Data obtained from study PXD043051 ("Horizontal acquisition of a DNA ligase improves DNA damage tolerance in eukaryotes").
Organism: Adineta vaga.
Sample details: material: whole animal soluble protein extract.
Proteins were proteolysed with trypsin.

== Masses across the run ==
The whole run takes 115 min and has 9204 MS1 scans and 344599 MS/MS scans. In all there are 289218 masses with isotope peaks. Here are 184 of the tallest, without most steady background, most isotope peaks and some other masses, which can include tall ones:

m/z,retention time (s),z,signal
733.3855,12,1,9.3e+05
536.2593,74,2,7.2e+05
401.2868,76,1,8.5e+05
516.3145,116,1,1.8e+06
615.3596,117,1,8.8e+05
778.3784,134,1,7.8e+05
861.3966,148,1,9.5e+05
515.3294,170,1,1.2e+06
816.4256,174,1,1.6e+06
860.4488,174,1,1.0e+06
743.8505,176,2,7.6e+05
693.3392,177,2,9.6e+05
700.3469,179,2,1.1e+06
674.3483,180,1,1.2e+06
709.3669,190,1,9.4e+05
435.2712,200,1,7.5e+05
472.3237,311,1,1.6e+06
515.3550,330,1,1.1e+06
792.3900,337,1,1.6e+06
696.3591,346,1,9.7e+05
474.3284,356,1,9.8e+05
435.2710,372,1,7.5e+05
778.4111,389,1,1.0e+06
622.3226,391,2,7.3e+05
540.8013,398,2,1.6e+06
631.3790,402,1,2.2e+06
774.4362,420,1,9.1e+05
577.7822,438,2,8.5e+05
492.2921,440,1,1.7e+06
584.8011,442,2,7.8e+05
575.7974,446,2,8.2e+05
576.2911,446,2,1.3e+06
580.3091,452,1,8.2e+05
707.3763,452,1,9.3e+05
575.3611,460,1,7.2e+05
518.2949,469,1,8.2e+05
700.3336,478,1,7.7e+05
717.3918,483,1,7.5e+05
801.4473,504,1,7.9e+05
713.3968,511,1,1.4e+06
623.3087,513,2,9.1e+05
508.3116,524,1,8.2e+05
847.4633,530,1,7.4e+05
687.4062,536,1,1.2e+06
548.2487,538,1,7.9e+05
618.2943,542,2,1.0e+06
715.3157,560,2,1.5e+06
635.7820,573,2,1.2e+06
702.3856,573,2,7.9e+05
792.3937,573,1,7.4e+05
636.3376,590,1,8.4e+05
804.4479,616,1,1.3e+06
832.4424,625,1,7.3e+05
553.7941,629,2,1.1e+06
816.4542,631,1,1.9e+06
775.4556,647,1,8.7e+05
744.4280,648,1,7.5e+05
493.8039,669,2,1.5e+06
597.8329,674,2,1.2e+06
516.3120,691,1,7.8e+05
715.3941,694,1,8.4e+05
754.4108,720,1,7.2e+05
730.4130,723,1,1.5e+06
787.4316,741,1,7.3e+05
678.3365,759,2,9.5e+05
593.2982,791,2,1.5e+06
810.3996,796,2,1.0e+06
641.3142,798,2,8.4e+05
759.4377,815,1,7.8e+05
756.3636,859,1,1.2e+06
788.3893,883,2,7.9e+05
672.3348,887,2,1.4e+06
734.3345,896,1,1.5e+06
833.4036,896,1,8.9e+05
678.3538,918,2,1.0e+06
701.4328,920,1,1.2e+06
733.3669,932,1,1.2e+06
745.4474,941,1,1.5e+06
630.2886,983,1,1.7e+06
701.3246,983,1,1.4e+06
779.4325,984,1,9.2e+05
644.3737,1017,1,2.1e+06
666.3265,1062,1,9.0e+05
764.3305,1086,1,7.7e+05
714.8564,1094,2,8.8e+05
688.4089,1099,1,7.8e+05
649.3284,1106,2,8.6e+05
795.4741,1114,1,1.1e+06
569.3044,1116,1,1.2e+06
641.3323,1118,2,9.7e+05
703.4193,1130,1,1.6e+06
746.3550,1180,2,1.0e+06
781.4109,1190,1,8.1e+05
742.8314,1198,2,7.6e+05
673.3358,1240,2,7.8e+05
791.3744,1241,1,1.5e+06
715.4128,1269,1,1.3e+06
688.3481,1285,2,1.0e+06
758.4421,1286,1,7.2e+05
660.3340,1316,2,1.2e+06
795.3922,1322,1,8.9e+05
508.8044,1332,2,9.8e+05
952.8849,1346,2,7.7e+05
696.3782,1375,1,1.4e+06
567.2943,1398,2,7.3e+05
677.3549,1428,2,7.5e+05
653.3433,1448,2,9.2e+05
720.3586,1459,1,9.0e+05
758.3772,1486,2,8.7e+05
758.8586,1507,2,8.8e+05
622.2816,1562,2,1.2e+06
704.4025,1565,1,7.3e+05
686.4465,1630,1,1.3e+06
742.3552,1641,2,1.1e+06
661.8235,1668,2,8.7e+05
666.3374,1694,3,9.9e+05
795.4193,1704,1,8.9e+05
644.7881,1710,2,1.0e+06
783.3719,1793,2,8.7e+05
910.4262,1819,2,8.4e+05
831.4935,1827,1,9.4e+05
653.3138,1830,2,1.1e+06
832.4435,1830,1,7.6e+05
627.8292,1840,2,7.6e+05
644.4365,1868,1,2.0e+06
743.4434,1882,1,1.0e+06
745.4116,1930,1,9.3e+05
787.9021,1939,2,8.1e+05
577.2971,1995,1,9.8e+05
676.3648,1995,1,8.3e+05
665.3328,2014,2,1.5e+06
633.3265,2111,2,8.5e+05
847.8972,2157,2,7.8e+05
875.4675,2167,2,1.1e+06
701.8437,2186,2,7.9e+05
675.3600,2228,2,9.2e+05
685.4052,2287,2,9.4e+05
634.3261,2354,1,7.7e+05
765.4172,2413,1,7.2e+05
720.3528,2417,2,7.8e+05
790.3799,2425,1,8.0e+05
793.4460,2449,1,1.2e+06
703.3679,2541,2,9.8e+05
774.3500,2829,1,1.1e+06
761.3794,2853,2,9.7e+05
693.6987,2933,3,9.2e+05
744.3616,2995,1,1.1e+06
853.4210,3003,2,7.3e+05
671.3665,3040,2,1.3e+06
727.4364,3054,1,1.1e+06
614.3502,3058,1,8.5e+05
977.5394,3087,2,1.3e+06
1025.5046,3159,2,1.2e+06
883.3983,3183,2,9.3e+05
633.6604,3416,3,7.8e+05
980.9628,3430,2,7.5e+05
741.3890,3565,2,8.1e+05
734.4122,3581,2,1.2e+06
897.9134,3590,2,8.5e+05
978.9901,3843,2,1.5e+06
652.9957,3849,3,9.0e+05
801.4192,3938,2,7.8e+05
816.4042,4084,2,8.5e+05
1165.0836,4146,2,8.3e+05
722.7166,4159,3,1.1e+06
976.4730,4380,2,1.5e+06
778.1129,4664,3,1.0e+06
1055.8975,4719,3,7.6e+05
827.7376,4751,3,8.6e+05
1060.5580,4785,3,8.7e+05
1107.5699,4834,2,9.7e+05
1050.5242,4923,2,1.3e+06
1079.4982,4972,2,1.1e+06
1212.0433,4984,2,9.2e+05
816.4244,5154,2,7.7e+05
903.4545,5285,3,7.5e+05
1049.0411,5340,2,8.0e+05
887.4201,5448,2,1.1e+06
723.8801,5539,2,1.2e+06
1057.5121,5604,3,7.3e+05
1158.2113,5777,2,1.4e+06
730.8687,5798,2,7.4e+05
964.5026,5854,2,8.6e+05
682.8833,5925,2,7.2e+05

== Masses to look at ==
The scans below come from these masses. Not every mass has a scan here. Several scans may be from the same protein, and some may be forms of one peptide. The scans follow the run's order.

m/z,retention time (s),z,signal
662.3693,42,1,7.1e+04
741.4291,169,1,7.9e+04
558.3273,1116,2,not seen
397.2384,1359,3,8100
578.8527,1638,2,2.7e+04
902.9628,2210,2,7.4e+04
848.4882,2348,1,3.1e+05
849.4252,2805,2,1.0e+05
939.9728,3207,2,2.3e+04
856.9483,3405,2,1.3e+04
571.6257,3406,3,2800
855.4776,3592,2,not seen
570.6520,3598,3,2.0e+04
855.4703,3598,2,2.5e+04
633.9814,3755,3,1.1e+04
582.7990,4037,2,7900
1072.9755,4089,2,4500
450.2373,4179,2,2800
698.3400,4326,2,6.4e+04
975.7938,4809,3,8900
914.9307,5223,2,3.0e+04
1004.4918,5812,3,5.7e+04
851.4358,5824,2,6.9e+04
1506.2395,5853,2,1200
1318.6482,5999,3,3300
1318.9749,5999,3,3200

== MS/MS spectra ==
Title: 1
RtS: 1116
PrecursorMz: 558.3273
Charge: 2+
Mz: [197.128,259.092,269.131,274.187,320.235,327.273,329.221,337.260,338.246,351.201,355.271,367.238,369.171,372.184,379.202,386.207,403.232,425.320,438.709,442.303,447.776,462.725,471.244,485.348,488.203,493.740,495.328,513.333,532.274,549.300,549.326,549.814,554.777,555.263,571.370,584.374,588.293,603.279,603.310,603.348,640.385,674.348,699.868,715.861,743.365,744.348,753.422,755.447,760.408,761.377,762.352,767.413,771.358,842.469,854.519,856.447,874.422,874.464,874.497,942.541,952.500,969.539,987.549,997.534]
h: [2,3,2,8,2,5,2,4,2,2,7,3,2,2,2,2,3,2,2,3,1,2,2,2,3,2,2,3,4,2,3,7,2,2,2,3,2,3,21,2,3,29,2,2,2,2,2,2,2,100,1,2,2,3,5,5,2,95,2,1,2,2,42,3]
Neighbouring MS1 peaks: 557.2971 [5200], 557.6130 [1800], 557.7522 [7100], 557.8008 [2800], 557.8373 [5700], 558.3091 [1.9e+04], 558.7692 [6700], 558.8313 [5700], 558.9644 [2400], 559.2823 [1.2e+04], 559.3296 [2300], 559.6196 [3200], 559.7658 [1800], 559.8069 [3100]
Candidate: KLISAAEEVR (confidence 0.99)
From: AAA+ ATPase domain-containing protein (EDS130_LOCUS8074, A0A813XL64, Adineta ricciae)
Peak labels:
761.38 → y7
874.46 → y8
987.55 → y9
674.35 → y6
603.31 → y5
274.19 → y2
549.81 → prec-NH3 2+
355.27 → b3
327.27 → a3
856.45 → y8-H2O
337.26 → b3-H2O
532.27 → y4
442.30 → b4
842.47 → b8
403.23 → y3
549.33 → prec-H2O 2+
584.37 → b6
259.09 → int(EE)
969.54 → y9-H2O
338.25 → b3-NH3
495.33 → b5-H2O
744.35 → y7-NH3
386.21 → y3-NH3
743.37 → y7-H2O

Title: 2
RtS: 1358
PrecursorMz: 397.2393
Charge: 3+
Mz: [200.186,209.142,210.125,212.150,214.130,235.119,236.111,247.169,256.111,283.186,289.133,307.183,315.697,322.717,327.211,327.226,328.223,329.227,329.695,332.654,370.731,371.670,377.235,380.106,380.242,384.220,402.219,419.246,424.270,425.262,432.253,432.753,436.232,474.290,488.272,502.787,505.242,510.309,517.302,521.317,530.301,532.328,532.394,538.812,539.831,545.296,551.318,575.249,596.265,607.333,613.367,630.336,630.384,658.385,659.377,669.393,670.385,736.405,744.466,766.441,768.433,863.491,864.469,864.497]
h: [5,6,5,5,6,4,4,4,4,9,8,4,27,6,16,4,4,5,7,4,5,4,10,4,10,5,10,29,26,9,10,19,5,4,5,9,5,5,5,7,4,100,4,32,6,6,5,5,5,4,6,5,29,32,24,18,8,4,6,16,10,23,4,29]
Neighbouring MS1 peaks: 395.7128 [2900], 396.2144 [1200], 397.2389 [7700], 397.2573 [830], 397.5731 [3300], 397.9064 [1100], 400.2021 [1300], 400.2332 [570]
Candidate: LGRPPHLIMR (confidence 0.99)
From: AAA+ ATPase domain-containing protein (EDS130_LOCUS8074, A0A813XL64, Adineta ricciae)
Peak labels:
532.33 → y4
538.81 → y9 2+
658.39 → b6
419.25 → y3
630.38 → a6
424.27 → b4
863.49 → y7
669.39 → y5
327.21 → b3
766.44 → y6
432.25 → y7 2+
377.24 → b7-H2O 2+
402.22 → y3-NH3
289.13 → y2-NH3
329.70 → b6 2+
521.32 → b5
214.13 → int(GR)
510.31 → y8 2+
210.13 → y3 2+
488.27 → int(RPPH)
530.30 → y9-NH3 2+
235.12 → int(PH)

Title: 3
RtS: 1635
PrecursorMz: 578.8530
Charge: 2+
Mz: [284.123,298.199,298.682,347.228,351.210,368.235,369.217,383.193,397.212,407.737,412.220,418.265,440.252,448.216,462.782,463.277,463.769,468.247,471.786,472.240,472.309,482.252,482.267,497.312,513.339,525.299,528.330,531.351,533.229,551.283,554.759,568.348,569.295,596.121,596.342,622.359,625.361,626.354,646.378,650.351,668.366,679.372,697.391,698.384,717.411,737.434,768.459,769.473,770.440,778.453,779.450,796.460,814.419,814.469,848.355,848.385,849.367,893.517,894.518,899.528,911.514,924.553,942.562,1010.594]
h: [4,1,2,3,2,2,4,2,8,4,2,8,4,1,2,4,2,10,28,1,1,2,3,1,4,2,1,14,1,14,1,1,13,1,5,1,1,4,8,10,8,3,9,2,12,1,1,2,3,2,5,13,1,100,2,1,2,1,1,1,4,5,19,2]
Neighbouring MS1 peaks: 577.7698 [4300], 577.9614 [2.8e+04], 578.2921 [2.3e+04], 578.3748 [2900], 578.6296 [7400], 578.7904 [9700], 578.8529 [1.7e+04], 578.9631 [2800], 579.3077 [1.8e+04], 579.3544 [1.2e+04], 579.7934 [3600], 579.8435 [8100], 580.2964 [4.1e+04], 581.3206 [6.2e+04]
Candidate: TIKPADIATVK (confidence 0.99)
From: AAA+ ATPase domain-containing protein (EDS130_LOCUS8074, A0A813XL64, Adineta ricciae)
Peak labels:
814.47 → y8
471.79 → y9 2+
942.56 → y9
531.35 → y5
569.30 → int(PADIAT)
796.46 → y8-H2O
717.41 → y7
468.25 → int(PADIA)
397.21 → int(PADI)
646.38 → y6
418.27 → y4
924.55 → y9-H2O
407.74 → y8 2+
463.28 → y9-NH3 2+
626.35 → b6
284.12 → int(PAD)
911.51 → b9
513.34 → y5-H2O
347.23 → y3
412.22 → int(KPAD)
462.78 → y9-H2O 2+
1010.59 → b10
528.33 → y10 2+
894.52 → b9-H2O M+1
893.52 → b9-H2O

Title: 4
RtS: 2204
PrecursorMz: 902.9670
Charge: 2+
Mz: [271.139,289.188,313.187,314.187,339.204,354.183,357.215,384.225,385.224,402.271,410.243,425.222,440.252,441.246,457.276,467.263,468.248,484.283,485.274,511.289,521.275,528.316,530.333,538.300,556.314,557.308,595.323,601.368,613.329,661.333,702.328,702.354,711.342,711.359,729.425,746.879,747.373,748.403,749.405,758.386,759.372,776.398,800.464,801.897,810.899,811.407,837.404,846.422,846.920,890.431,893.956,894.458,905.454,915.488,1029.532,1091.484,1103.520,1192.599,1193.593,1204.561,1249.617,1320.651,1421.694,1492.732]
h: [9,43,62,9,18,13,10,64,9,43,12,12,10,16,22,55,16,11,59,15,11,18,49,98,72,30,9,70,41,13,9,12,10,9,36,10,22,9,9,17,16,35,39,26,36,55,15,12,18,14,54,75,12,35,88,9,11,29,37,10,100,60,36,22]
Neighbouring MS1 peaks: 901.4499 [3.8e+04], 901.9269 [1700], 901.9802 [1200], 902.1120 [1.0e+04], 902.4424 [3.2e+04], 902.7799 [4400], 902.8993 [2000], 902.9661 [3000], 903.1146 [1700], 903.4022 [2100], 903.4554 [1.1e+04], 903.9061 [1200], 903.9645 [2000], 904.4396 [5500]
Candidate: LAQATAGYNDAQAQLAAK (confidence 0.99)
From: AAA+ ATPase domain-containing protein (EDS130_LOCUS8074, A0A813XL64, Adineta ricciae)
Peak labels:
1249.62 → y12
538.30 → b6-H2O
1029.53 → y10
894.46 → prec-NH3 2+
556.31 → b6
601.37 → y6
384.23 → b4
313.19 → b3
1320.65 → y13
485.27 → b5
467.26 → b5-H2O
811.41 → y16 2+ M+1
893.96 → prec-H2O 2+
530.33 → y5
402.27 → y4
289.19 → y3
613.33 → b7
800.46 → y8
1193.59 → y11 M+1
810.90 → y16 2+
1421.69 → y14
729.43 → y7
776.40 → b8
915.49 → y9
1192.60 → y11
801.90 → y16-H2O 2+
1492.73 → y15
457.28 → a5
846.92 → y17 2+ M+1
528.32 → a6
758.39 → b8-H2O
468.25 → b5-NH3
759.37 → b8-NH3
441.25 → int(QAQL)
837.40 → y17-H2O 2+
890.43 → b9
846.42 → y17 2+
702.35 → y14-H2O 2+
746.88 → y15 2+
1204.56 → b12
595.32 → b7-H2O
271.14 → int(AQA)
711.36 → y14 2+
748.40 → a8

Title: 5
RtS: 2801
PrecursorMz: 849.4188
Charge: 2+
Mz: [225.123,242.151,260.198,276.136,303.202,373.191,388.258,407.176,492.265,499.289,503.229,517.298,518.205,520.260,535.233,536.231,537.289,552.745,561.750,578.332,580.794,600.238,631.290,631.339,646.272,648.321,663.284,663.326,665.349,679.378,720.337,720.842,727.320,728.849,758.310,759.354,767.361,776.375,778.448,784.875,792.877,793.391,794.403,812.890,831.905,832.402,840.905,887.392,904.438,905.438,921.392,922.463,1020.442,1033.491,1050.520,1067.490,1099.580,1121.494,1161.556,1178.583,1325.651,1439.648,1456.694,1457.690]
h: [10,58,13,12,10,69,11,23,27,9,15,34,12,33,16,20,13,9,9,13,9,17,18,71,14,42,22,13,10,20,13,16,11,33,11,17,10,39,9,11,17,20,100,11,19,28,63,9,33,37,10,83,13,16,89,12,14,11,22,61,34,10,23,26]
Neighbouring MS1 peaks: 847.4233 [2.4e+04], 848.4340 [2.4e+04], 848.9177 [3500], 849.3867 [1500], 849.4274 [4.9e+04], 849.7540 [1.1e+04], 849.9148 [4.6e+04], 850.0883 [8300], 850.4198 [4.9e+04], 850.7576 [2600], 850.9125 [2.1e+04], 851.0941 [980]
Candidate: LQMFQQQYNEQIK (confidence 0.99)
From: AAA+ ATPase domain-containing protein (EDS130_LOCUS8074, A0A813XL64, Adineta ricciae)
Peak labels:
794.40 → y6
1050.52 → y8
922.46 → y7
631.34 → y5
373.19 → b3
840.91 → prec-NH3 2+
1178.58 → y9
242.15 → b2
648.32 → b5
776.38 → b6
905.44 → y7-NH3
1325.65 → y10
517.30 → y4
520.26 → b4
728.85 → y11 2+
904.44 → b7
492.27 → a4
1457.69 → y11 M+1
407.18 → int(QMF)
1456.69 → y11
1161.56 → y9-NH3
631.29 → b5-NH3
792.88 → y12 2+
759.35 → b6-NH3
535.23 → int(QMFQ)
720.84 → y11-NH3 2+ M+1
1033.49 → y8-NH3
503.23 → b4-NH3
720.34 → y11-NH3 2+
260.20 → y2
663.33 → y10 2+
1067.49 → b8
276.14 → int(FQ)
388.26 → y3
225.12 → b2-NH3
1439.65 → y11-NH3
580.79 → y9-H2O 2+
499.29 → y4-H2O
Probable co-eluting peptide: HGFEEGTYVTFQGVK (2+), giving y3 303.20, y5 578.33, b5 600.24, y6 679.38, b7 758.31, y7 778.45, b9 1020.44, y10 1099.58, b10 1121.49

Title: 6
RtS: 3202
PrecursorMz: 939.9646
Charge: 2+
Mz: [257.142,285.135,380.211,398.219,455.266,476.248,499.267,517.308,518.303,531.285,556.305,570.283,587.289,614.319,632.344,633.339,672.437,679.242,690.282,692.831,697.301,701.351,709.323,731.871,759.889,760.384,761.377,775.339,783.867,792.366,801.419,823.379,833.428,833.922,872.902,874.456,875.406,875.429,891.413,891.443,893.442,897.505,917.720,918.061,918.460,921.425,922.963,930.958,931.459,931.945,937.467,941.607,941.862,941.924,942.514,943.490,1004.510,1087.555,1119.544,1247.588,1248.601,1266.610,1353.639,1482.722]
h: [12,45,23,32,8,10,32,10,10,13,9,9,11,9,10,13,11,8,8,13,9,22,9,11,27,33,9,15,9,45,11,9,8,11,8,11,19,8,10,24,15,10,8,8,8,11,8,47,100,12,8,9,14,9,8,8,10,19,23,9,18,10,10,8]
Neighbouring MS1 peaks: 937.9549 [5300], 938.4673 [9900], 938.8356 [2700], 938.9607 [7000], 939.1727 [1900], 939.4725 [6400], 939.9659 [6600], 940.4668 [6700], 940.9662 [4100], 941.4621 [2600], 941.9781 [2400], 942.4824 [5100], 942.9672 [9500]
Candidate: HFITNFDIVC[Carbamidomethyl]TQQQK (confidence 0.99)
From: AAA+ ATPase domain-containing protein (EDS130_LOCUS8074, A0A813XL64, Adineta ricciae)
Peak labels:
931.46 → prec-NH3 2+
930.96 → prec-H2O 2+
285.14 → b2
792.37 → y6
760.38 → b6
398.22 → b3
499.27 → b4
891.44 → y7
380.21 → b3-H2O
1119.54 → y9
1087.56 → b9
875.41 → b7
1248.60 → y10-H2O
775.34 → y6-NH3
531.29 → y4
257.14 → a2
1266.61 → y10
1004.51 → y8
476.25 → int(FITN)
632.34 → y5
614.32 → y5-H2O
1247.59 → b10

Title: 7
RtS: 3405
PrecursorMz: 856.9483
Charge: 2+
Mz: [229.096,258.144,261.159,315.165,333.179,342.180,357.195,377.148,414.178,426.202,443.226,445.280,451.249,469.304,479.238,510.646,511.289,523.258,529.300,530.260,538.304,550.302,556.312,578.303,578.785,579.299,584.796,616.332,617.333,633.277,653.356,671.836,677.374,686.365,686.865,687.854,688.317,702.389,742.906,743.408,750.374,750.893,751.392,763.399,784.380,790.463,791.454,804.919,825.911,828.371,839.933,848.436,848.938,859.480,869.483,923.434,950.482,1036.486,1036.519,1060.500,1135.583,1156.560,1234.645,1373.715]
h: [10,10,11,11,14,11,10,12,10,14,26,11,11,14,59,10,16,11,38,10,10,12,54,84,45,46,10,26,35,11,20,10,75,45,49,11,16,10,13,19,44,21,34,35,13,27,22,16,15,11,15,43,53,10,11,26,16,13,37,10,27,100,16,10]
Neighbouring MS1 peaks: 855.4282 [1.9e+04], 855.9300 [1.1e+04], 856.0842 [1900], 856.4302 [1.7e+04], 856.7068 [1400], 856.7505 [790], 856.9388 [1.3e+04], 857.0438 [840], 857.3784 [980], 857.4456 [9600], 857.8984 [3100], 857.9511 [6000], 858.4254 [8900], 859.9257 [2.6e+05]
Candidate: NNLHVVLC[Carbamidomethyl]FSPVGEK (confidence 0.99)
From: AAA+ ATPase domain-containing protein (EDS130_LOCUS8074, A0A813XL64, Adineta ricciae)
Peak labels:
578.30 → b5
677.37 → b6
479.24 → b4
848.94 → prec-NH3 2+ M+1
686.87 → y12 2+ M+1
686.37 → y12 2+
848.44 → prec-NH3 2+
529.30 → y5
1036.52 → y9
763.40 → y7
790.46 → b7
1135.58 → y10
616.33 → y6
923.43 → y8
743.41 → y13 2+ M+1
950.48 → b8
1234.65 → y11
511.29 → y5-H2O
333.18 → y3
742.91 → y13 2+
315.17 → y3-H2O
342.18 → b3
258.14 → y2-H2O
229.10 → b2

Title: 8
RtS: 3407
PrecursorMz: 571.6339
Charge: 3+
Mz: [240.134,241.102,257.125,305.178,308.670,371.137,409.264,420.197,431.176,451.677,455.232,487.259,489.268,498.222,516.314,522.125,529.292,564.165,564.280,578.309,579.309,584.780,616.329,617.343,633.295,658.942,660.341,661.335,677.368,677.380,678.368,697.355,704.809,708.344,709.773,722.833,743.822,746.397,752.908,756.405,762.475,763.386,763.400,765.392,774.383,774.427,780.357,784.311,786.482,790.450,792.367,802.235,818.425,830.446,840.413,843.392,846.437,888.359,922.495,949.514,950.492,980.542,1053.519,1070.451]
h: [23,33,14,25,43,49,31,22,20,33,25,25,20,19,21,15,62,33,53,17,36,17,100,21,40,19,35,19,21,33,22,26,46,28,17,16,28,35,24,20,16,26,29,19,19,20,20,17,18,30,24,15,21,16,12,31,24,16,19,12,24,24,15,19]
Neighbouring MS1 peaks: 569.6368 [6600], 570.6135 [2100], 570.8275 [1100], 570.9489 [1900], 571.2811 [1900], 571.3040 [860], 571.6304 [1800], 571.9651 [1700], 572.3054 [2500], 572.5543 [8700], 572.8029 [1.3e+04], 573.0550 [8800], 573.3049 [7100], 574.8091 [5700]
The same neutral mass as scan 7, in a different charge state and at about the same time. Recurring here: that scan's b5, b6, b7, b8, y5, y6 and y7.
Candidate: NNLHVVLC[Carbamidomethyl]FSPVGEK (confidence 0.90)
From: AAA+ ATPase domain-containing protein (EDS130_LOCUS8074, A0A813XL64, Adineta ricciae)
Peak labels:
616.33 → y6
529.29 → y5
308.67 → y6 2+
660.34 → b6-NH3
790.45 → b7
763.40 → y7
950.49 → b8
677.37 → b6
922.50 → a8
578.31 → b5

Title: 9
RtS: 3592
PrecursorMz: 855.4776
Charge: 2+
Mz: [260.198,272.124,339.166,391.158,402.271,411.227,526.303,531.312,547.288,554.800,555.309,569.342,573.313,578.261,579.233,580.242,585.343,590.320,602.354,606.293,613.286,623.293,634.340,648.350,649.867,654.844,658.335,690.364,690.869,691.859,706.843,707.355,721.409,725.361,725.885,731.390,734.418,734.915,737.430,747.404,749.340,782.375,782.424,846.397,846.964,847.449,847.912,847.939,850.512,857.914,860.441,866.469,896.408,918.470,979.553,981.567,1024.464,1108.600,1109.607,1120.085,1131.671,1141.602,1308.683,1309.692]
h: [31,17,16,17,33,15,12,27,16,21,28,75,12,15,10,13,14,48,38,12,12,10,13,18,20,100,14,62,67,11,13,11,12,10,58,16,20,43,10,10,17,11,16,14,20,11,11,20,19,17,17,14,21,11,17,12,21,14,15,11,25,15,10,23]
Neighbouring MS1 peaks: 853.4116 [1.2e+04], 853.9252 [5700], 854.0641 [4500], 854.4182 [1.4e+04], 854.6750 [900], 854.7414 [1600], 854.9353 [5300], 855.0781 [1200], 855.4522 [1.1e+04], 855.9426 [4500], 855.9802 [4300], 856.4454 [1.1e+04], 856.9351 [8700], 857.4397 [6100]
Candidate: LEVARPALEEAEAALK (confidence 0.99)
From: AAA+ ATPase domain-containing protein (EDS130_LOCUS8074, A0A813XL64, Adineta ricciae)
Peak labels:
654.84 → b12 2+
569.34 → b5
690.87 → b13 2+ M+1
690.36 → b13 2+
725.89 → b14 2+
590.32 → b11 2+
602.35 → y6
402.27 → y4
260.20 → y2
531.31 → y5
554.80 → b10 2+
734.42 → y14 2+
846.96 → prec-NH3 2+
850.51 → b8
860.44 → y8
272.12 → int(AEA)
979.55 → b9
782.42 → b15 2+
731.39 → y7
1141.60 → y11
1109.61 → b10 M+1
411.23 → int(PALE)
1108.60 → b10
1308.68 → b12
737.43 → b7
Probable co-eluting peptide: ALDQFLQFSDERDK (2+), giving y4 547.29, y6 749.34, y7 896.41, y8 1024.46

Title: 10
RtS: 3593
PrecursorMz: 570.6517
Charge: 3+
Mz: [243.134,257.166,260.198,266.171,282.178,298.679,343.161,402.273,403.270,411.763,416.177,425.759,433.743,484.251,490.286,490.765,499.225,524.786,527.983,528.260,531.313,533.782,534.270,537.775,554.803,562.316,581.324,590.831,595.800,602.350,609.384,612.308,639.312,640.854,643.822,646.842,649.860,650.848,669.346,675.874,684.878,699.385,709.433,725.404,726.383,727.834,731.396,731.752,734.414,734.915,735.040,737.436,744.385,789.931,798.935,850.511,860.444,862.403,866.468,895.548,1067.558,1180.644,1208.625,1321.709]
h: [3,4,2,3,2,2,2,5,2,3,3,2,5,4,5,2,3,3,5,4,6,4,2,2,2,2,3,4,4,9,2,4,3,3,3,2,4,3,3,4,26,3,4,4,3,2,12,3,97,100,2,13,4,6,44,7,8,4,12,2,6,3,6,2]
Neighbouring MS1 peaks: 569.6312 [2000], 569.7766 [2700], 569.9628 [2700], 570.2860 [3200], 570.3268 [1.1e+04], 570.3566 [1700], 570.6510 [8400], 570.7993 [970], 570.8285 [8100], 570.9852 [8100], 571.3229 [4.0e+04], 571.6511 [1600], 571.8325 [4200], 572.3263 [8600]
Same neutral mass as scan 9, at another charge and at about the same time. Shared peaks include scan 9's b10 2+, y2, y4, y5, y6, y7, y8 and y14 2+.
Candidate: LEVARPALEEAEAALK (confidence 0.99)
From: AAA+ ATPase domain-containing protein (EDS130_LOCUS8074, A0A813XL64, Adineta ricciae)
Peak labels:
734.92 → y14 2+ M+1
734.41 → y14 2+
798.94 → y15 2+
684.88 → y13 2+
737.44 → b7
731.40 → y7
602.35 → y6
860.44 → y8
850.51 → b8
531.31 → y5
789.93 → y15-H2O 2+
490.29 → b9 2+
402.27 → y4
675.87 → y13-H2O 2+
725.40 → y14-H2O 2+
709.43 → a7
243.13 → b2
581.32 → b11-H2O 2+
640.85 → y12-NH3 2+
554.80 → b10 2+
425.76 → b8 2+
343.16 → int(AEAA)
260.20 → y2

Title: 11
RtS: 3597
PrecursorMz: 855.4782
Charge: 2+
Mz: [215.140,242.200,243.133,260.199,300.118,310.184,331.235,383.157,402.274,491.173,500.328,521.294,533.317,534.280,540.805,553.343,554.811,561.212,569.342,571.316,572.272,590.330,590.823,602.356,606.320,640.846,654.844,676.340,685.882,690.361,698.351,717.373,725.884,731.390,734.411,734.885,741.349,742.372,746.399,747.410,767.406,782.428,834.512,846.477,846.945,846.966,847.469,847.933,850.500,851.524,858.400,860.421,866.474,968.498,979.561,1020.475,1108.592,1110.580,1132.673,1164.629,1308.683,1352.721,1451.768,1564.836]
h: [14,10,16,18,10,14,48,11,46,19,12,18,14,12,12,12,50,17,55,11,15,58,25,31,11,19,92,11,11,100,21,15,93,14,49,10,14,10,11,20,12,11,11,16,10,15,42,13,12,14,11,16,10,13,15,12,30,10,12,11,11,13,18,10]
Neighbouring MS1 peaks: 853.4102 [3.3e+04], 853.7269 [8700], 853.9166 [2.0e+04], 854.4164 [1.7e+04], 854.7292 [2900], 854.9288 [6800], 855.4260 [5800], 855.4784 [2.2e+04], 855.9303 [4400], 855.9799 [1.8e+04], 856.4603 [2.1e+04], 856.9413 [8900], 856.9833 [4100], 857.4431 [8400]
Same precursor as scan 9 and at about the same time. Recurring here: that scan's b14 2+, b15 2+, y2, y4, y6, y7, y8 and y14 2+.
Candidate: LEVARPALEEAEAALK (confidence 0.99)
From: AAA+ ATPase domain-containing protein (EDS130_LOCUS8074, A0A813XL64, Adineta ricciae)
Peak labels:
690.36 → b13 2+
725.88 → b14 2+
654.84 → b12 2+
590.33 → b11 2+
569.34 → b5
554.81 → b10 2+
734.41 → y14 2+
331.24 → y3
402.27 → y4
602.36 → y6
1108.59 → b10
640.85 → y12-NH3 2+
260.20 → y2
846.48 → prec-H2O 2+
243.13 → b2
860.42 → y8
846.97 → prec-NH3 2+
979.56 → b9
717.37 → b14-NH3 2+
215.14 → a2
731.39 → y7
850.50 → b8
571.32 → y11 2+
782.43 → b15 2+
1308.68 → b12

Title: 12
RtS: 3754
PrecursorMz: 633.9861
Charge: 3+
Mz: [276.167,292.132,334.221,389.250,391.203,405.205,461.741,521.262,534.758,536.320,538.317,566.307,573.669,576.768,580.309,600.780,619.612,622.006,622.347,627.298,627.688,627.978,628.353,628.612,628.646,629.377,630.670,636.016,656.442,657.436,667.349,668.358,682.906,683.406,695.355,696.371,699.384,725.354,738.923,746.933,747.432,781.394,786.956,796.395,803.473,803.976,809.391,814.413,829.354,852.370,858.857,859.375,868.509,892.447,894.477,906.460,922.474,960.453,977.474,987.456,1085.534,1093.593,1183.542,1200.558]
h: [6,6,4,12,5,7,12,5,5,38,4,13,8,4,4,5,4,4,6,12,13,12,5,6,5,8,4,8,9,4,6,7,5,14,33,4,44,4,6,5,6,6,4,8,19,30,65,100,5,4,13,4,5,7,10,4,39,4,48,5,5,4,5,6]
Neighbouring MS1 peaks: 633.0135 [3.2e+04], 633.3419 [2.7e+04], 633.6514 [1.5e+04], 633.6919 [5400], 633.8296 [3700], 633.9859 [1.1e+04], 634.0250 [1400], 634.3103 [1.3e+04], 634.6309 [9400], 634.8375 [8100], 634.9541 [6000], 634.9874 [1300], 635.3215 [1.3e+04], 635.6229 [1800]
Candidate: RPPTNENLYDYFLTR at M+1 (confidence 0.99)
From: AAA+ ATPase domain-containing protein (EDS130_LOCUS8074, A0A813XL64, Adineta ricciae)
Peak labels:
814.41 → y6
809.39 → b7
977.47 → y7
699.38 → y5
922.47 → b8
536.32 → y4
695.36 → b6
566.31 → b5
627.98 → prec-NH3 3+
461.74 → b8 2+
389.25 → y3
894.48 → a8
796.40 → y6-H2O
668.36 → a6 M+1
405.21 → b7 2+
1200.56 → b10
667.35 → a6
781.39 → a7
276.17 → y2
1183.54 → b10-NH3
600.78 → b10 2+
1085.53 → b9
534.76 → b9-NH3 2+
960.45 → y7-NH3

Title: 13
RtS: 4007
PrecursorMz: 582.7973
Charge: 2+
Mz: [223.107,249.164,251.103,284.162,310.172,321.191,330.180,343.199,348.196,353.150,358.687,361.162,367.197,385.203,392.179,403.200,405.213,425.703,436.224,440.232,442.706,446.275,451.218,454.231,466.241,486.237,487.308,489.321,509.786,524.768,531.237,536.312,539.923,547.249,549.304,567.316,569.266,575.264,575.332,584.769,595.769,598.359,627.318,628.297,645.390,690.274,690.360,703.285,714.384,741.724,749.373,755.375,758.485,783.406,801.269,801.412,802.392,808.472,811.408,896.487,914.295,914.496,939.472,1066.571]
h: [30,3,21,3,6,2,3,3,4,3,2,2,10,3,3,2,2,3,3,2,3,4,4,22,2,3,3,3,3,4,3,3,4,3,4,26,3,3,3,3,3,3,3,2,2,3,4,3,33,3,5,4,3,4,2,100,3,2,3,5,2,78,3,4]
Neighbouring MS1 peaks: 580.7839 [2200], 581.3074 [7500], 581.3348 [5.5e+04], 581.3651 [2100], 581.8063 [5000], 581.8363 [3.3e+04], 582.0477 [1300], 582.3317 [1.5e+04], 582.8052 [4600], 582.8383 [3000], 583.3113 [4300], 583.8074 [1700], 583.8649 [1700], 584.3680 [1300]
Candidate: SYLSFLSGYK (confidence 0.99)
From: AAA+ ATPase domain-containing protein (EDS130_LOCUS8074, A0A813XL64, Adineta ricciae)
Peak labels:
801.41 → y7
914.50 → y8
714.38 → y6
223.11 → a2
567.32 → y5
454.23 → y4
251.10 → b2
367.20 → y3
310.17 → y2
896.49 → y8-H2O
549.30 → y5-H2O
451.22 → b4
783.41 → y7-H2O
436.22 → y4-H2O
284.16 → y5 2+
405.21 → int(FLSG)

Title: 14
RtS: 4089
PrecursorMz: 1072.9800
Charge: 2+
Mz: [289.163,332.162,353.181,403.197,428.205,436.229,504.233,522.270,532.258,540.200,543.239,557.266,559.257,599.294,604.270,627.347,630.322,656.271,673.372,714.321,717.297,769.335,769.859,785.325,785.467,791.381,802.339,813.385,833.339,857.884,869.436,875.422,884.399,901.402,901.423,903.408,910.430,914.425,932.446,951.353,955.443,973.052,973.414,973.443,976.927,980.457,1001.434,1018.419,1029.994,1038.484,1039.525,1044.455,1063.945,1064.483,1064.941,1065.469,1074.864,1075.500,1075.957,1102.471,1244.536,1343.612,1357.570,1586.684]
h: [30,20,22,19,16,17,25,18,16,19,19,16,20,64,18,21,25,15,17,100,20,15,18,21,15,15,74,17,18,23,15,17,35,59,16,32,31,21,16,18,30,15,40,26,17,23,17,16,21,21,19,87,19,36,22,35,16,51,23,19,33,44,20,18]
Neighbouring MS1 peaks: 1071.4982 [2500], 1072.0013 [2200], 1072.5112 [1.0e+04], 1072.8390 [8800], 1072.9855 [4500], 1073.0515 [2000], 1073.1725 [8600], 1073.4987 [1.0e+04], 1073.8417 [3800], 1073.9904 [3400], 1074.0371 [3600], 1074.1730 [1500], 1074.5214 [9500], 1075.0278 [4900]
Candidate: MGEIQDQVAEAC[Carbamidomethyl]VDYFNR (confidence 0.99)
From: AAA+ ATPase domain-containing protein (EDS130_LOCUS8074, A0A813XL64, Adineta ricciae)
Peak labels:
714.32 → y5
1044.46 → y8
802.34 → b7
599.29 → y4
901.40 → b8
1343.61 → y11
973.41 → y7
884.40 → b8-NH3
1244.54 → y10
289.16 → y2
857.88 → y14 2+
785.33 → b7-NH3
914.43 → y15 2+
559.26 → b5
1586.68 → y13
436.23 → y3
813.39 → y6
656.27 → b6-H2O

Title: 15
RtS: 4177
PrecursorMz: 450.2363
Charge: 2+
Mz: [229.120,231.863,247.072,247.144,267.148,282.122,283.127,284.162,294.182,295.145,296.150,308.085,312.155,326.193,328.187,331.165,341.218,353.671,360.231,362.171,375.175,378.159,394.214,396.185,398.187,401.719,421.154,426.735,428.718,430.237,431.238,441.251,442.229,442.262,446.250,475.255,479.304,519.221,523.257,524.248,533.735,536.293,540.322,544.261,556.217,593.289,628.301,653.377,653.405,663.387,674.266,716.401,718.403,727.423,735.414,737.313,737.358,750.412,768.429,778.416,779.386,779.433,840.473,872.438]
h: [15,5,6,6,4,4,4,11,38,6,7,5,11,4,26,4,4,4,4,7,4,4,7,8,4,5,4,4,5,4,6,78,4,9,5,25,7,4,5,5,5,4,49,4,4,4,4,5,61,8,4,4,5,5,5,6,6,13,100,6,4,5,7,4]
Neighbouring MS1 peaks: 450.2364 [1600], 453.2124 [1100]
Candidate: MDLVFFK (confidence 0.85)
From: AAA+ ATPase domain-containing protein (EDS130_LOCUS8074, A0A813XL64, Adineta ricciae)
Peak labels:
768.43 → y6
441.25 → y3
653.41 → y5
540.32 → y4
294.18 → y2
328.19 → int(DLV)
475.26 → int(DLVF)
229.12 → int(DL)
750.41 → y6-H2O
394.21 → int(VFF)
247.07 → b2
295.15 → int(FF)
247.14 → int(VF)
360.23 → int(LVF)
267.15 → int(FF-CO)

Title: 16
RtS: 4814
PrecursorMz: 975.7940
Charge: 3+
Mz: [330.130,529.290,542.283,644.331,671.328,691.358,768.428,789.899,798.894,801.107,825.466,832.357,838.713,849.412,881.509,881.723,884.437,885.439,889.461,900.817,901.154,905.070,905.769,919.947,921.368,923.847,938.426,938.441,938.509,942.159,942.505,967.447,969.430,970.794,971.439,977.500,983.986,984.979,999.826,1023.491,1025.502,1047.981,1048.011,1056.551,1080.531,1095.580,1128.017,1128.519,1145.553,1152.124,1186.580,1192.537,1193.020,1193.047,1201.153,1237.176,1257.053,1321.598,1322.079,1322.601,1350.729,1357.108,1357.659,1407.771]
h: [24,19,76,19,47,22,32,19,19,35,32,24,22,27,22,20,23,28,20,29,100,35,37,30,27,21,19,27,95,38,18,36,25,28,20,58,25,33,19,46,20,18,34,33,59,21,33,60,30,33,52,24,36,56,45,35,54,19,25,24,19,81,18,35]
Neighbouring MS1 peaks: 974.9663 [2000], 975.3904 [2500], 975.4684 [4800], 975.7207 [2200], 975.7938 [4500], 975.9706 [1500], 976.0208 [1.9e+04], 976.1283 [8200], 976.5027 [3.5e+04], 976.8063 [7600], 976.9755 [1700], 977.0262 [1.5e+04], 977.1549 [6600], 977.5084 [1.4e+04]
Candidate: IVAEEEC[Carbamidomethyl]GAQPAATMQ[Ammonia-loss]AEPYFVDFLR (confidence 0.30)
From: AAA+ ATPase domain-containing protein (EDS130_LOCUS8074, A0A813XL64, Adineta ricciae), if the peptide is right
Peak labels:
1357.11 → y24 2+
542.28 → b5
1128.52 → y20 2+ M+1
1193.05 → y21 2+ M+1
1257.05 → y22 2+
671.33 → b6
905.07 → y24 3+
1048.01 → y19 2+
1056.55 → y8
1128.02 → y20 2+
919.95 → y16 2+
983.99 → y17 2+
330.13 → int(AEE)
1192.54 → y21 2+
1321.60 → y23 2+

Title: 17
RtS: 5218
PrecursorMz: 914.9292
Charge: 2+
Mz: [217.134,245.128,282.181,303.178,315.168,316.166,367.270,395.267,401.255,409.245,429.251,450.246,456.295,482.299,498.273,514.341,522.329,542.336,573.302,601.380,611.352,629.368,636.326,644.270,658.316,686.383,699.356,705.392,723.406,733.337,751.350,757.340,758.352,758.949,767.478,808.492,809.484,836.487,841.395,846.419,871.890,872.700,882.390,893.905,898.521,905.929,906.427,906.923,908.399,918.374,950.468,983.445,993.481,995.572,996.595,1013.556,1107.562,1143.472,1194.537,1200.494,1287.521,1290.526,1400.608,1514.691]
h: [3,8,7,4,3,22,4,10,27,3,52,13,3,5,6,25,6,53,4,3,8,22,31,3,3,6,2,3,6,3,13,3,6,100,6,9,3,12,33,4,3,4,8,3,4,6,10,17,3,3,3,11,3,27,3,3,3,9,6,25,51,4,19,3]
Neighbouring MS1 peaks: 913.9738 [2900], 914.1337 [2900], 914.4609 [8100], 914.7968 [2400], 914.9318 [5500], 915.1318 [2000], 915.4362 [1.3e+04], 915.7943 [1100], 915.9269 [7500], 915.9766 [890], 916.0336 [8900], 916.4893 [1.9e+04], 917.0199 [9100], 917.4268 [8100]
Candidate: FPALISGC[Carbamidomethyl]TMDWFQR (confidence 0.99)
From: AAA+ ATPase domain-containing protein (EDS130_LOCUS8074, A0A813XL64, Adineta ricciae)
Peak labels:
542.34 → b5
429.25 → b4
1287.52 → y10
841.40 → y14 2+
636.33 → y4
401.26 → a4
514.34 → a5
1200.49 → y9
629.37 → b6
316.17 → b3
1400.61 → y11
906.92 → prec-NH3 2+ M+1
751.35 → y5
450.25 → y3
983.45 → y7
906.43 → prec-NH3 2+
395.27 → int(PALI)
1143.47 → y8
245.13 → b2
611.35 → b6-H2O
882.39 → y6
282.18 → int(PAL)
686.38 → b7
905.93 → prec-H2O 2+
482.30 → int(PALIS)
846.42 → b8
303.18 → y2
217.13 → a2
757.34 → y12 2+
733.34 → y5-H2O
644.27 → y10 2+

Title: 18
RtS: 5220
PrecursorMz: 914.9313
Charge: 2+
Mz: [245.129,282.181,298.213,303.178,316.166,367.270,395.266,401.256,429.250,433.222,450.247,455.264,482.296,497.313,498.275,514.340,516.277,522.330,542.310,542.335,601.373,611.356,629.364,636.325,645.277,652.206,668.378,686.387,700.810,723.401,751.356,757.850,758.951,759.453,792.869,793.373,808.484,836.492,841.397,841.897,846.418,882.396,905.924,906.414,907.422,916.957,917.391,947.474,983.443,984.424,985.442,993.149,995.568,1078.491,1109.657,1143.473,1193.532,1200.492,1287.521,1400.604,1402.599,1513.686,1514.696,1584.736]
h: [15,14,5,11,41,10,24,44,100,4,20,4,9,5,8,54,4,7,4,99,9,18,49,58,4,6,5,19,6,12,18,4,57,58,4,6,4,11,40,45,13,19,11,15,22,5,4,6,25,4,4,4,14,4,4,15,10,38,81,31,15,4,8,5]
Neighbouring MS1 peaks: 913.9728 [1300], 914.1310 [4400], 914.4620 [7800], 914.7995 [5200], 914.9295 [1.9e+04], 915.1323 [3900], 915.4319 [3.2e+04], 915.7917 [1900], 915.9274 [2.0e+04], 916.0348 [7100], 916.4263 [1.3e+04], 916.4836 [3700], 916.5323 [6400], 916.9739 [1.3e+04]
Same precursor as scan 17 and at about the same time. The peaks in common include scan 17's y5, y6, y7, y8, y9, y10, y11 and y14 2+.
Candidate: FPALISGC[Carbamidomethyl]TMDWFQR (confidence 0.99)
From: AAA+ ATPase domain-containing protein (EDS130_LOCUS8074, A0A813XL64, Adineta ricciae)
Peak labels:
429.25 → b4
542.34 → b5
1287.52 → y10
636.33 → y4
514.34 → a5
629.36 → b6
841.90 → y14 2+ M+1
401.26 → a4
316.17 → b3
841.40 → y14 2+
1200.49 → y9
1400.60 → y11
983.44 → y7
395.27 → int(PALI)
450.25 → y3
686.39 → b7
882.40 → y6
751.36 → y5
611.36 → b6-H2O
1143.47 → y8
245.13 → b2
906.41 → prec-NH3 2+
282.18 → int(PAL)
846.42 → b8
303.18 → y2
905.92 → prec-H2O 2+
1193.53 → b11
601.37 → a6
482.30 → int(PALIS)
700.81 → y11 2+
793.37 → y13 2+ M+1
947.47 → b9
668.38 → b7-H2O
1584.74 → y13
298.21 → int(ALI)
792.87 → y13 2+
433.22 → y3-NH3
1513.69 → y12

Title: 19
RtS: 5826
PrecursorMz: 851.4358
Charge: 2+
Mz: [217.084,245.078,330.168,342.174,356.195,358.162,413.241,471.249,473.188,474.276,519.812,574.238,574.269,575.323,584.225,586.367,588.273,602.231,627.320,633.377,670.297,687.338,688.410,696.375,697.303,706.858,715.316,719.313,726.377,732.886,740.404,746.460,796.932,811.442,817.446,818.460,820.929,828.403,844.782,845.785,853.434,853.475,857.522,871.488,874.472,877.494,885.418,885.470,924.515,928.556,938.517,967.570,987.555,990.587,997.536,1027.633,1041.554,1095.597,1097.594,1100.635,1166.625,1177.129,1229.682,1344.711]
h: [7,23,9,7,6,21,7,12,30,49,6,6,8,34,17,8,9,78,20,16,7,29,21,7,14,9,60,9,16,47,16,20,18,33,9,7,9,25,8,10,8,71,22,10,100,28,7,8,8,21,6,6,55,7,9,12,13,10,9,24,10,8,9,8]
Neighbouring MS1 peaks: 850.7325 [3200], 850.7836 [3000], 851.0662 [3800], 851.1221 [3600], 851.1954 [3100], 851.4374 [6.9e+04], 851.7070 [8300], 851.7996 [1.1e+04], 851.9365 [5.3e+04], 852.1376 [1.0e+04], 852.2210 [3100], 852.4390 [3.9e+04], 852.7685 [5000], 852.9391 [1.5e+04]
Candidate: DEIDEILGELTPVMK (confidence 0.99)
From: AAA+ ATPase domain-containing protein (EDS130_LOCUS8074, A0A813XL64, Adineta ricciae)
Peak labels:
874.47 → y8
602.23 → b5
715.32 → b6
987.56 → y9
474.28 → y4
575.32 → y5
473.19 → b4
828.40 → b7
1100.64 → y10
245.08 → b2
358.16 → b3
688.41 → y6
584.23 → b5-H2O
697.30 → b6-H2O
471.25 → int(IDEI)
1229.68 → y11
330.17 → a3
817.45 → y7
1344.71 → y12
885.42 → b8
413.24 → int(EILG)
217.08 → a2
574.24 → a5
Probable co-eluting peptide: SMAGNIIPAVATTNAIVAGITVLQAR (3+), giving b6 574.27, y5 586.37, y8 857.52, y9 928.56, y10 1027.63

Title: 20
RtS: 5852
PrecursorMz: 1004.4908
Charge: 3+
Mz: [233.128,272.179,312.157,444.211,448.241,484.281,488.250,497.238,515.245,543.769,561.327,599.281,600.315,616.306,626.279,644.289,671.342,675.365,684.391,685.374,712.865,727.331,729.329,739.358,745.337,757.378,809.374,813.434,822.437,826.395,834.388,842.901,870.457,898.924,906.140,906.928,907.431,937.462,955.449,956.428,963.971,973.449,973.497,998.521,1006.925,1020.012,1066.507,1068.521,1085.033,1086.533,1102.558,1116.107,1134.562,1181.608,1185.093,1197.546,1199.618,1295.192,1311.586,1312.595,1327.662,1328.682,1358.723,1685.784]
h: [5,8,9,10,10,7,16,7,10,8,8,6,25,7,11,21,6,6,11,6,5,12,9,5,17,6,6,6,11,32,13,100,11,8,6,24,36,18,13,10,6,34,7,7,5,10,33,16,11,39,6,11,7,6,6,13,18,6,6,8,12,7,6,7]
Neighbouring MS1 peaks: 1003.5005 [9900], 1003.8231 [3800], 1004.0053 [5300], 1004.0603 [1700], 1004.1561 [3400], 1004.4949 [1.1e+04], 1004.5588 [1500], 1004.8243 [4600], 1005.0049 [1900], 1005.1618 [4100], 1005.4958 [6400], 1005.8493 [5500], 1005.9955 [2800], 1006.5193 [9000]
Candidate: DTINAETVELLQPYLNMEDFNLETAK (confidence 0.99)
From: AAA+ ATPase domain-containing protein (EDS130_LOCUS8074, A0A813XL64, Adineta ricciae)
Peak labels:
842.90 → y14 2+
1086.53 → b10
907.43 → y15 2+ M+1
973.45 → b9
1066.51 → y9
826.40 → b8-H2O
906.93 → y15 2+
644.29 → b6
1199.62 → b11
937.46 → y8
745.34 → b7
1068.52 → b10-H2O
488.25 → int(PYLN)
1197.55 → y10
834.39 → y14-NH3 2+
727.33 → b7-H2O
822.44 → y7
626.28 → b6-H2O
444.21 → b4
448.24 → y4
956.43 → b9-NH3
515.25 → b5
1020.01 → y17 2+
312.16 → b3-H2O
1312.60 → y11 M+1
561.33 → y5
497.24 → b5-H2O
599.28 → y10 2+
675.37 → y6
1181.61 → b11-H2O
1311.59 → y11

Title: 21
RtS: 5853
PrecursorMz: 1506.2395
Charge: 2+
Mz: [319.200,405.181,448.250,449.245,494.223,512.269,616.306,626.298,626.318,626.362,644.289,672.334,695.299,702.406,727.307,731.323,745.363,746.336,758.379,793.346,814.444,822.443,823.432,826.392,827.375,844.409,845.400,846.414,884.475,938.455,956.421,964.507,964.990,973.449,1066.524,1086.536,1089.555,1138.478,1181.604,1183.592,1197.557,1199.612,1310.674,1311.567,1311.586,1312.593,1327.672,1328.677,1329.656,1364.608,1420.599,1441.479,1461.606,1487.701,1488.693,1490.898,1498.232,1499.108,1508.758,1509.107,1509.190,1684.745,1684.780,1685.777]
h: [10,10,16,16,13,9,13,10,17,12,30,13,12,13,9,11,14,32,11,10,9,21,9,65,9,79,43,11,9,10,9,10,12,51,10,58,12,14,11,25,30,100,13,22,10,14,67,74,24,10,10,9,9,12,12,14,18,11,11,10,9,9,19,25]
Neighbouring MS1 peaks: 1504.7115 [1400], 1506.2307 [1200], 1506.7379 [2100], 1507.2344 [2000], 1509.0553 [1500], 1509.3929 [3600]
Same neutral mass as scan 20, at another charge and at about the same time. Recurring here: that scan's b6, b9, b10, b11, y7, y9, y10 and y11.
Candidate: DTINAETVELLQPYLNMEDFNLETAK (confidence 0.90)
From: AAA+ ATPase domain-containing protein (EDS130_LOCUS8074, A0A813XL64, Adineta ricciae)
Peak labels:
1199.61 → b11
844.41 → b8
1328.68 → b12 M+1
1327.67 → b12
826.39 → b8-H2O
1086.54 → b10
973.45 → b9
1197.56 → y10
644.29 → b6
1685.78 → y14 M+1
822.44 → y7
1684.78 → y14
1312.59 → y11 M+1
1181.60 → b11-H2O
319.20 → y3
1066.52 → y9
1311.59 → y11
956.42 → b9-NH3
827.38 → b8-NH3

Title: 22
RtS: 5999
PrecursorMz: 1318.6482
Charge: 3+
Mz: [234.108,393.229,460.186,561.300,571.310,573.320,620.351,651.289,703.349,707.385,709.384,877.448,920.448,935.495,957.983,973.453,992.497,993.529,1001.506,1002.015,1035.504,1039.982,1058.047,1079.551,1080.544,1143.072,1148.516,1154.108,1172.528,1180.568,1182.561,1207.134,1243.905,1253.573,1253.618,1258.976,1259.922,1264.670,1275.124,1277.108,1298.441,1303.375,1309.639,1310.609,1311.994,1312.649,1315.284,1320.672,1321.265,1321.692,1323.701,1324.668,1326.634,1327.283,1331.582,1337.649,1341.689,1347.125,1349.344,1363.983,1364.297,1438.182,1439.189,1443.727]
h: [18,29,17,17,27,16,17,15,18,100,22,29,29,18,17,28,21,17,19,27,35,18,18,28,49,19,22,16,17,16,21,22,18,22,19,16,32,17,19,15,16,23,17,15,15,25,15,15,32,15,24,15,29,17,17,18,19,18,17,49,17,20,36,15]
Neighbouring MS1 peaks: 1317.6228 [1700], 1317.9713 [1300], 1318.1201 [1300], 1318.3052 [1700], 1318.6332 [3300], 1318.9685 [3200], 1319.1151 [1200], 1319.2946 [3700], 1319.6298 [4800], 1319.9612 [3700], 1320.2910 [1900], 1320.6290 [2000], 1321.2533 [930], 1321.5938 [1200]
Candidate: GVTFLFTDNEIKDEAFLEYMNNVLASGEVSNLFAR (confidence 0.60)
From: AAA+ ATPase domain-containing protein (EDS130_LOCUS8074, A0A813XL64, Adineta ricciae), if the peptide is right
Peak labels:
707.39 → y6
1035.50 → b18 2+
393.23 → y3
1079.55 → y10
1312.65 → prec-H2O 3+
1182.56 → b20 2+
1438.18 → b25 2+
935.50 → y8
620.35 → y5

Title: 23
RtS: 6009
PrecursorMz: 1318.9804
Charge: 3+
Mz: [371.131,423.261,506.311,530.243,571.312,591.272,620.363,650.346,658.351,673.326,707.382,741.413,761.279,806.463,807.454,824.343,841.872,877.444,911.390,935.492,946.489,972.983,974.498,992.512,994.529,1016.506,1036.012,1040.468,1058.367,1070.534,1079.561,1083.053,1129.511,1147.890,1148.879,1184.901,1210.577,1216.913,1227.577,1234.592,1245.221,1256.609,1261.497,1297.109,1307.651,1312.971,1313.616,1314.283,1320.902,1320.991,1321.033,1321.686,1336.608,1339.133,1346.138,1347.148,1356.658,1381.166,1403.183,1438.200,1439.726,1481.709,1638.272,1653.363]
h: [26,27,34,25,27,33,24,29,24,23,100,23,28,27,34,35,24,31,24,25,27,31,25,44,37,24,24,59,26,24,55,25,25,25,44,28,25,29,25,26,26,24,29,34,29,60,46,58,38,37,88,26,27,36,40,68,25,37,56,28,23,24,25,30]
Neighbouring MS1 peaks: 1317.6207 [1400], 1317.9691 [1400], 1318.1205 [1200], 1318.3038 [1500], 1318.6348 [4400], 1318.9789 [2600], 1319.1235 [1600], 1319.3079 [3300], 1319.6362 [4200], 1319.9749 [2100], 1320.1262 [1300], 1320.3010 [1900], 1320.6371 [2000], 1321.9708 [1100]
Candidate: GVTFLFTDN[Deamidated]EIKDEAFLEYMNNVLASGEVSNLFAR (confidence 0.50) / GVTFLFTDNEIKDEAFLEYMNN[Deamidated]VLASGEVSNLFAR (confidence 0.10) / GVTFLFTDNEIKDEAFLEYMN[Deamidated]NVLASGEVSNLFAR (confidence 0.05)
Too few site-determining ions to place the modification firmly.
From: AAA+ ATPase domain-containing protein (EDS130_LOCUS8074, A0A813XL64, Adineta ricciae), if the peptide is right
Peak labels, assuming the first:
707.38 → y6
1312.97 → prec-H2O 3+
1403.18 → b24 2+
1079.56 → y10
992.51 → y9
506.31 → y4
1297.11 → b22 2+
806.46 → y7
935.49 → y8
974.50 → y9-H2O
1036.01 → b18 2+
1481.71 → b13
620.36 → y5

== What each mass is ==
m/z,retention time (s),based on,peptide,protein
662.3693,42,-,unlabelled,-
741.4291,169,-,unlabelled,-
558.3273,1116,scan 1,KLISAAEEVR,AAA+ ATPase domain-containing protein (A0A813XL64)
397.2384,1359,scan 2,LGRPPHLIMR,AAA+ ATPase domain-containing protein (A0A813XL64)
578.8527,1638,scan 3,TIKPADIATVK,AAA+ ATPase domain-containing protein (A0A813XL64)
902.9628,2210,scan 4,LAQATAGYNDAQAQLAAK,AAA+ ATPase domain-containing protein (A0A813XL64)
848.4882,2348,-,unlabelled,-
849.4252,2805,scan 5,LQMFQQQYNEQIK,AAA+ ATPase domain-containing protein (A0A813XL64)
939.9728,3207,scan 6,HFITNFDIVC[Carbamidomethyl]TQQQK,AAA+ ATPase domain-containing protein (A0A813XL64)
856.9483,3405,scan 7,NNLHVVLC[Carbamidomethyl]FSPVGEK,AAA+ ATPase domain-containing protein (A0A813XL64)
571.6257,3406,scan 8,NNLHVVLC[Carbamidomethyl]FSPVGEK,AAA+ ATPase domain-containing protein (A0A813XL64)
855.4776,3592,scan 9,LEVARPALEEAEAALK,AAA+ ATPase domain-containing protein (A0A813XL64)
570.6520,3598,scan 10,LEVARPALEEAEAALK,AAA+ ATPase domain-containing protein (A0A813XL64)
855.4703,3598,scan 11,LEVARPALEEAEAALK,AAA+ ATPase domain-containing protein (A0A813XL64)
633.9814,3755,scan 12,RPPTNENLYDYFLTR at M+1,AAA+ ATPase domain-containing protein (A0A813XL64)
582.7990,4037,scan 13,SYLSFLSGYK,AAA+ ATPase domain-containing protein (A0A813XL64)
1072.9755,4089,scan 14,MGEIQDQVAEAC[Carbamidomethyl]VDYFNR,AAA+ ATPase domain-containing protein (A0A813XL64)
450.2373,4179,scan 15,MDLVFFK,AAA+ ATPase domain-containing protein (A0A813XL64)
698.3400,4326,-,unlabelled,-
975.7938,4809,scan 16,IVAEEEC[Carbamidomethyl]GAQPAATMQ[Ammonia-loss]AEPYFVDFLR (only a guess),"AAA+ ATPase domain-containing protein (A0A813XL64), if the peptide is right"
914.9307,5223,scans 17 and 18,FPALISGC[Carbamidomethyl]TMDWFQR,AAA+ ATPase domain-containing protein (A0A813XL64)
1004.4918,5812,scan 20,DTINAETVELLQPYLNMEDFNLETAK,AAA+ ATPase domain-containing protein (A0A813XL64)
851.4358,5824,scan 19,DEIDEILGELTPVMK,AAA+ ATPase domain-containing protein (A0A813XL64)
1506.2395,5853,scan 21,DTINAETVELLQPYLNMEDFNLETAK,AAA+ ATPase domain-containing protein (A0A813XL64)
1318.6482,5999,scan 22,GVTFLFTDNEIKDEAFLEYMNNVLASGEVSNLFAR (uncertain),"AAA+ ATPase domain-containing protein (A0A813XL64), if the peptide is right"
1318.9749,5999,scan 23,GVTFLFTDN[Deamidated]EIKDEAFLEYMNNVLASGEVSNLFAR (uncertain),"AAA+ ATPase domain-containing protein (A0A813XL64), if the peptide is right"

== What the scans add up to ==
- Scans 1, 2, 3, 4, 5, 6, 7, 8, 9, 10, 11, 12, 13, 14, 15, 17, 18, 19, 20 and 21: 15 peptides of AAA+ ATPase domain-containing protein (EDS130_LOCUS8074, A0A813XL64, Adineta ricciae). These scans cover residues 2889-2901, 2905-2911, 3022-3036, 3042-3056, 3059-3073, 3081-3095, 3107-3121, 3128-3145, 3156-3165, 3188-3197, 3263-3289, 3291-3300, 3351-3376 and 3416-3433 of its 5078 residues. Scans 16, 22 and 23 may belong here too.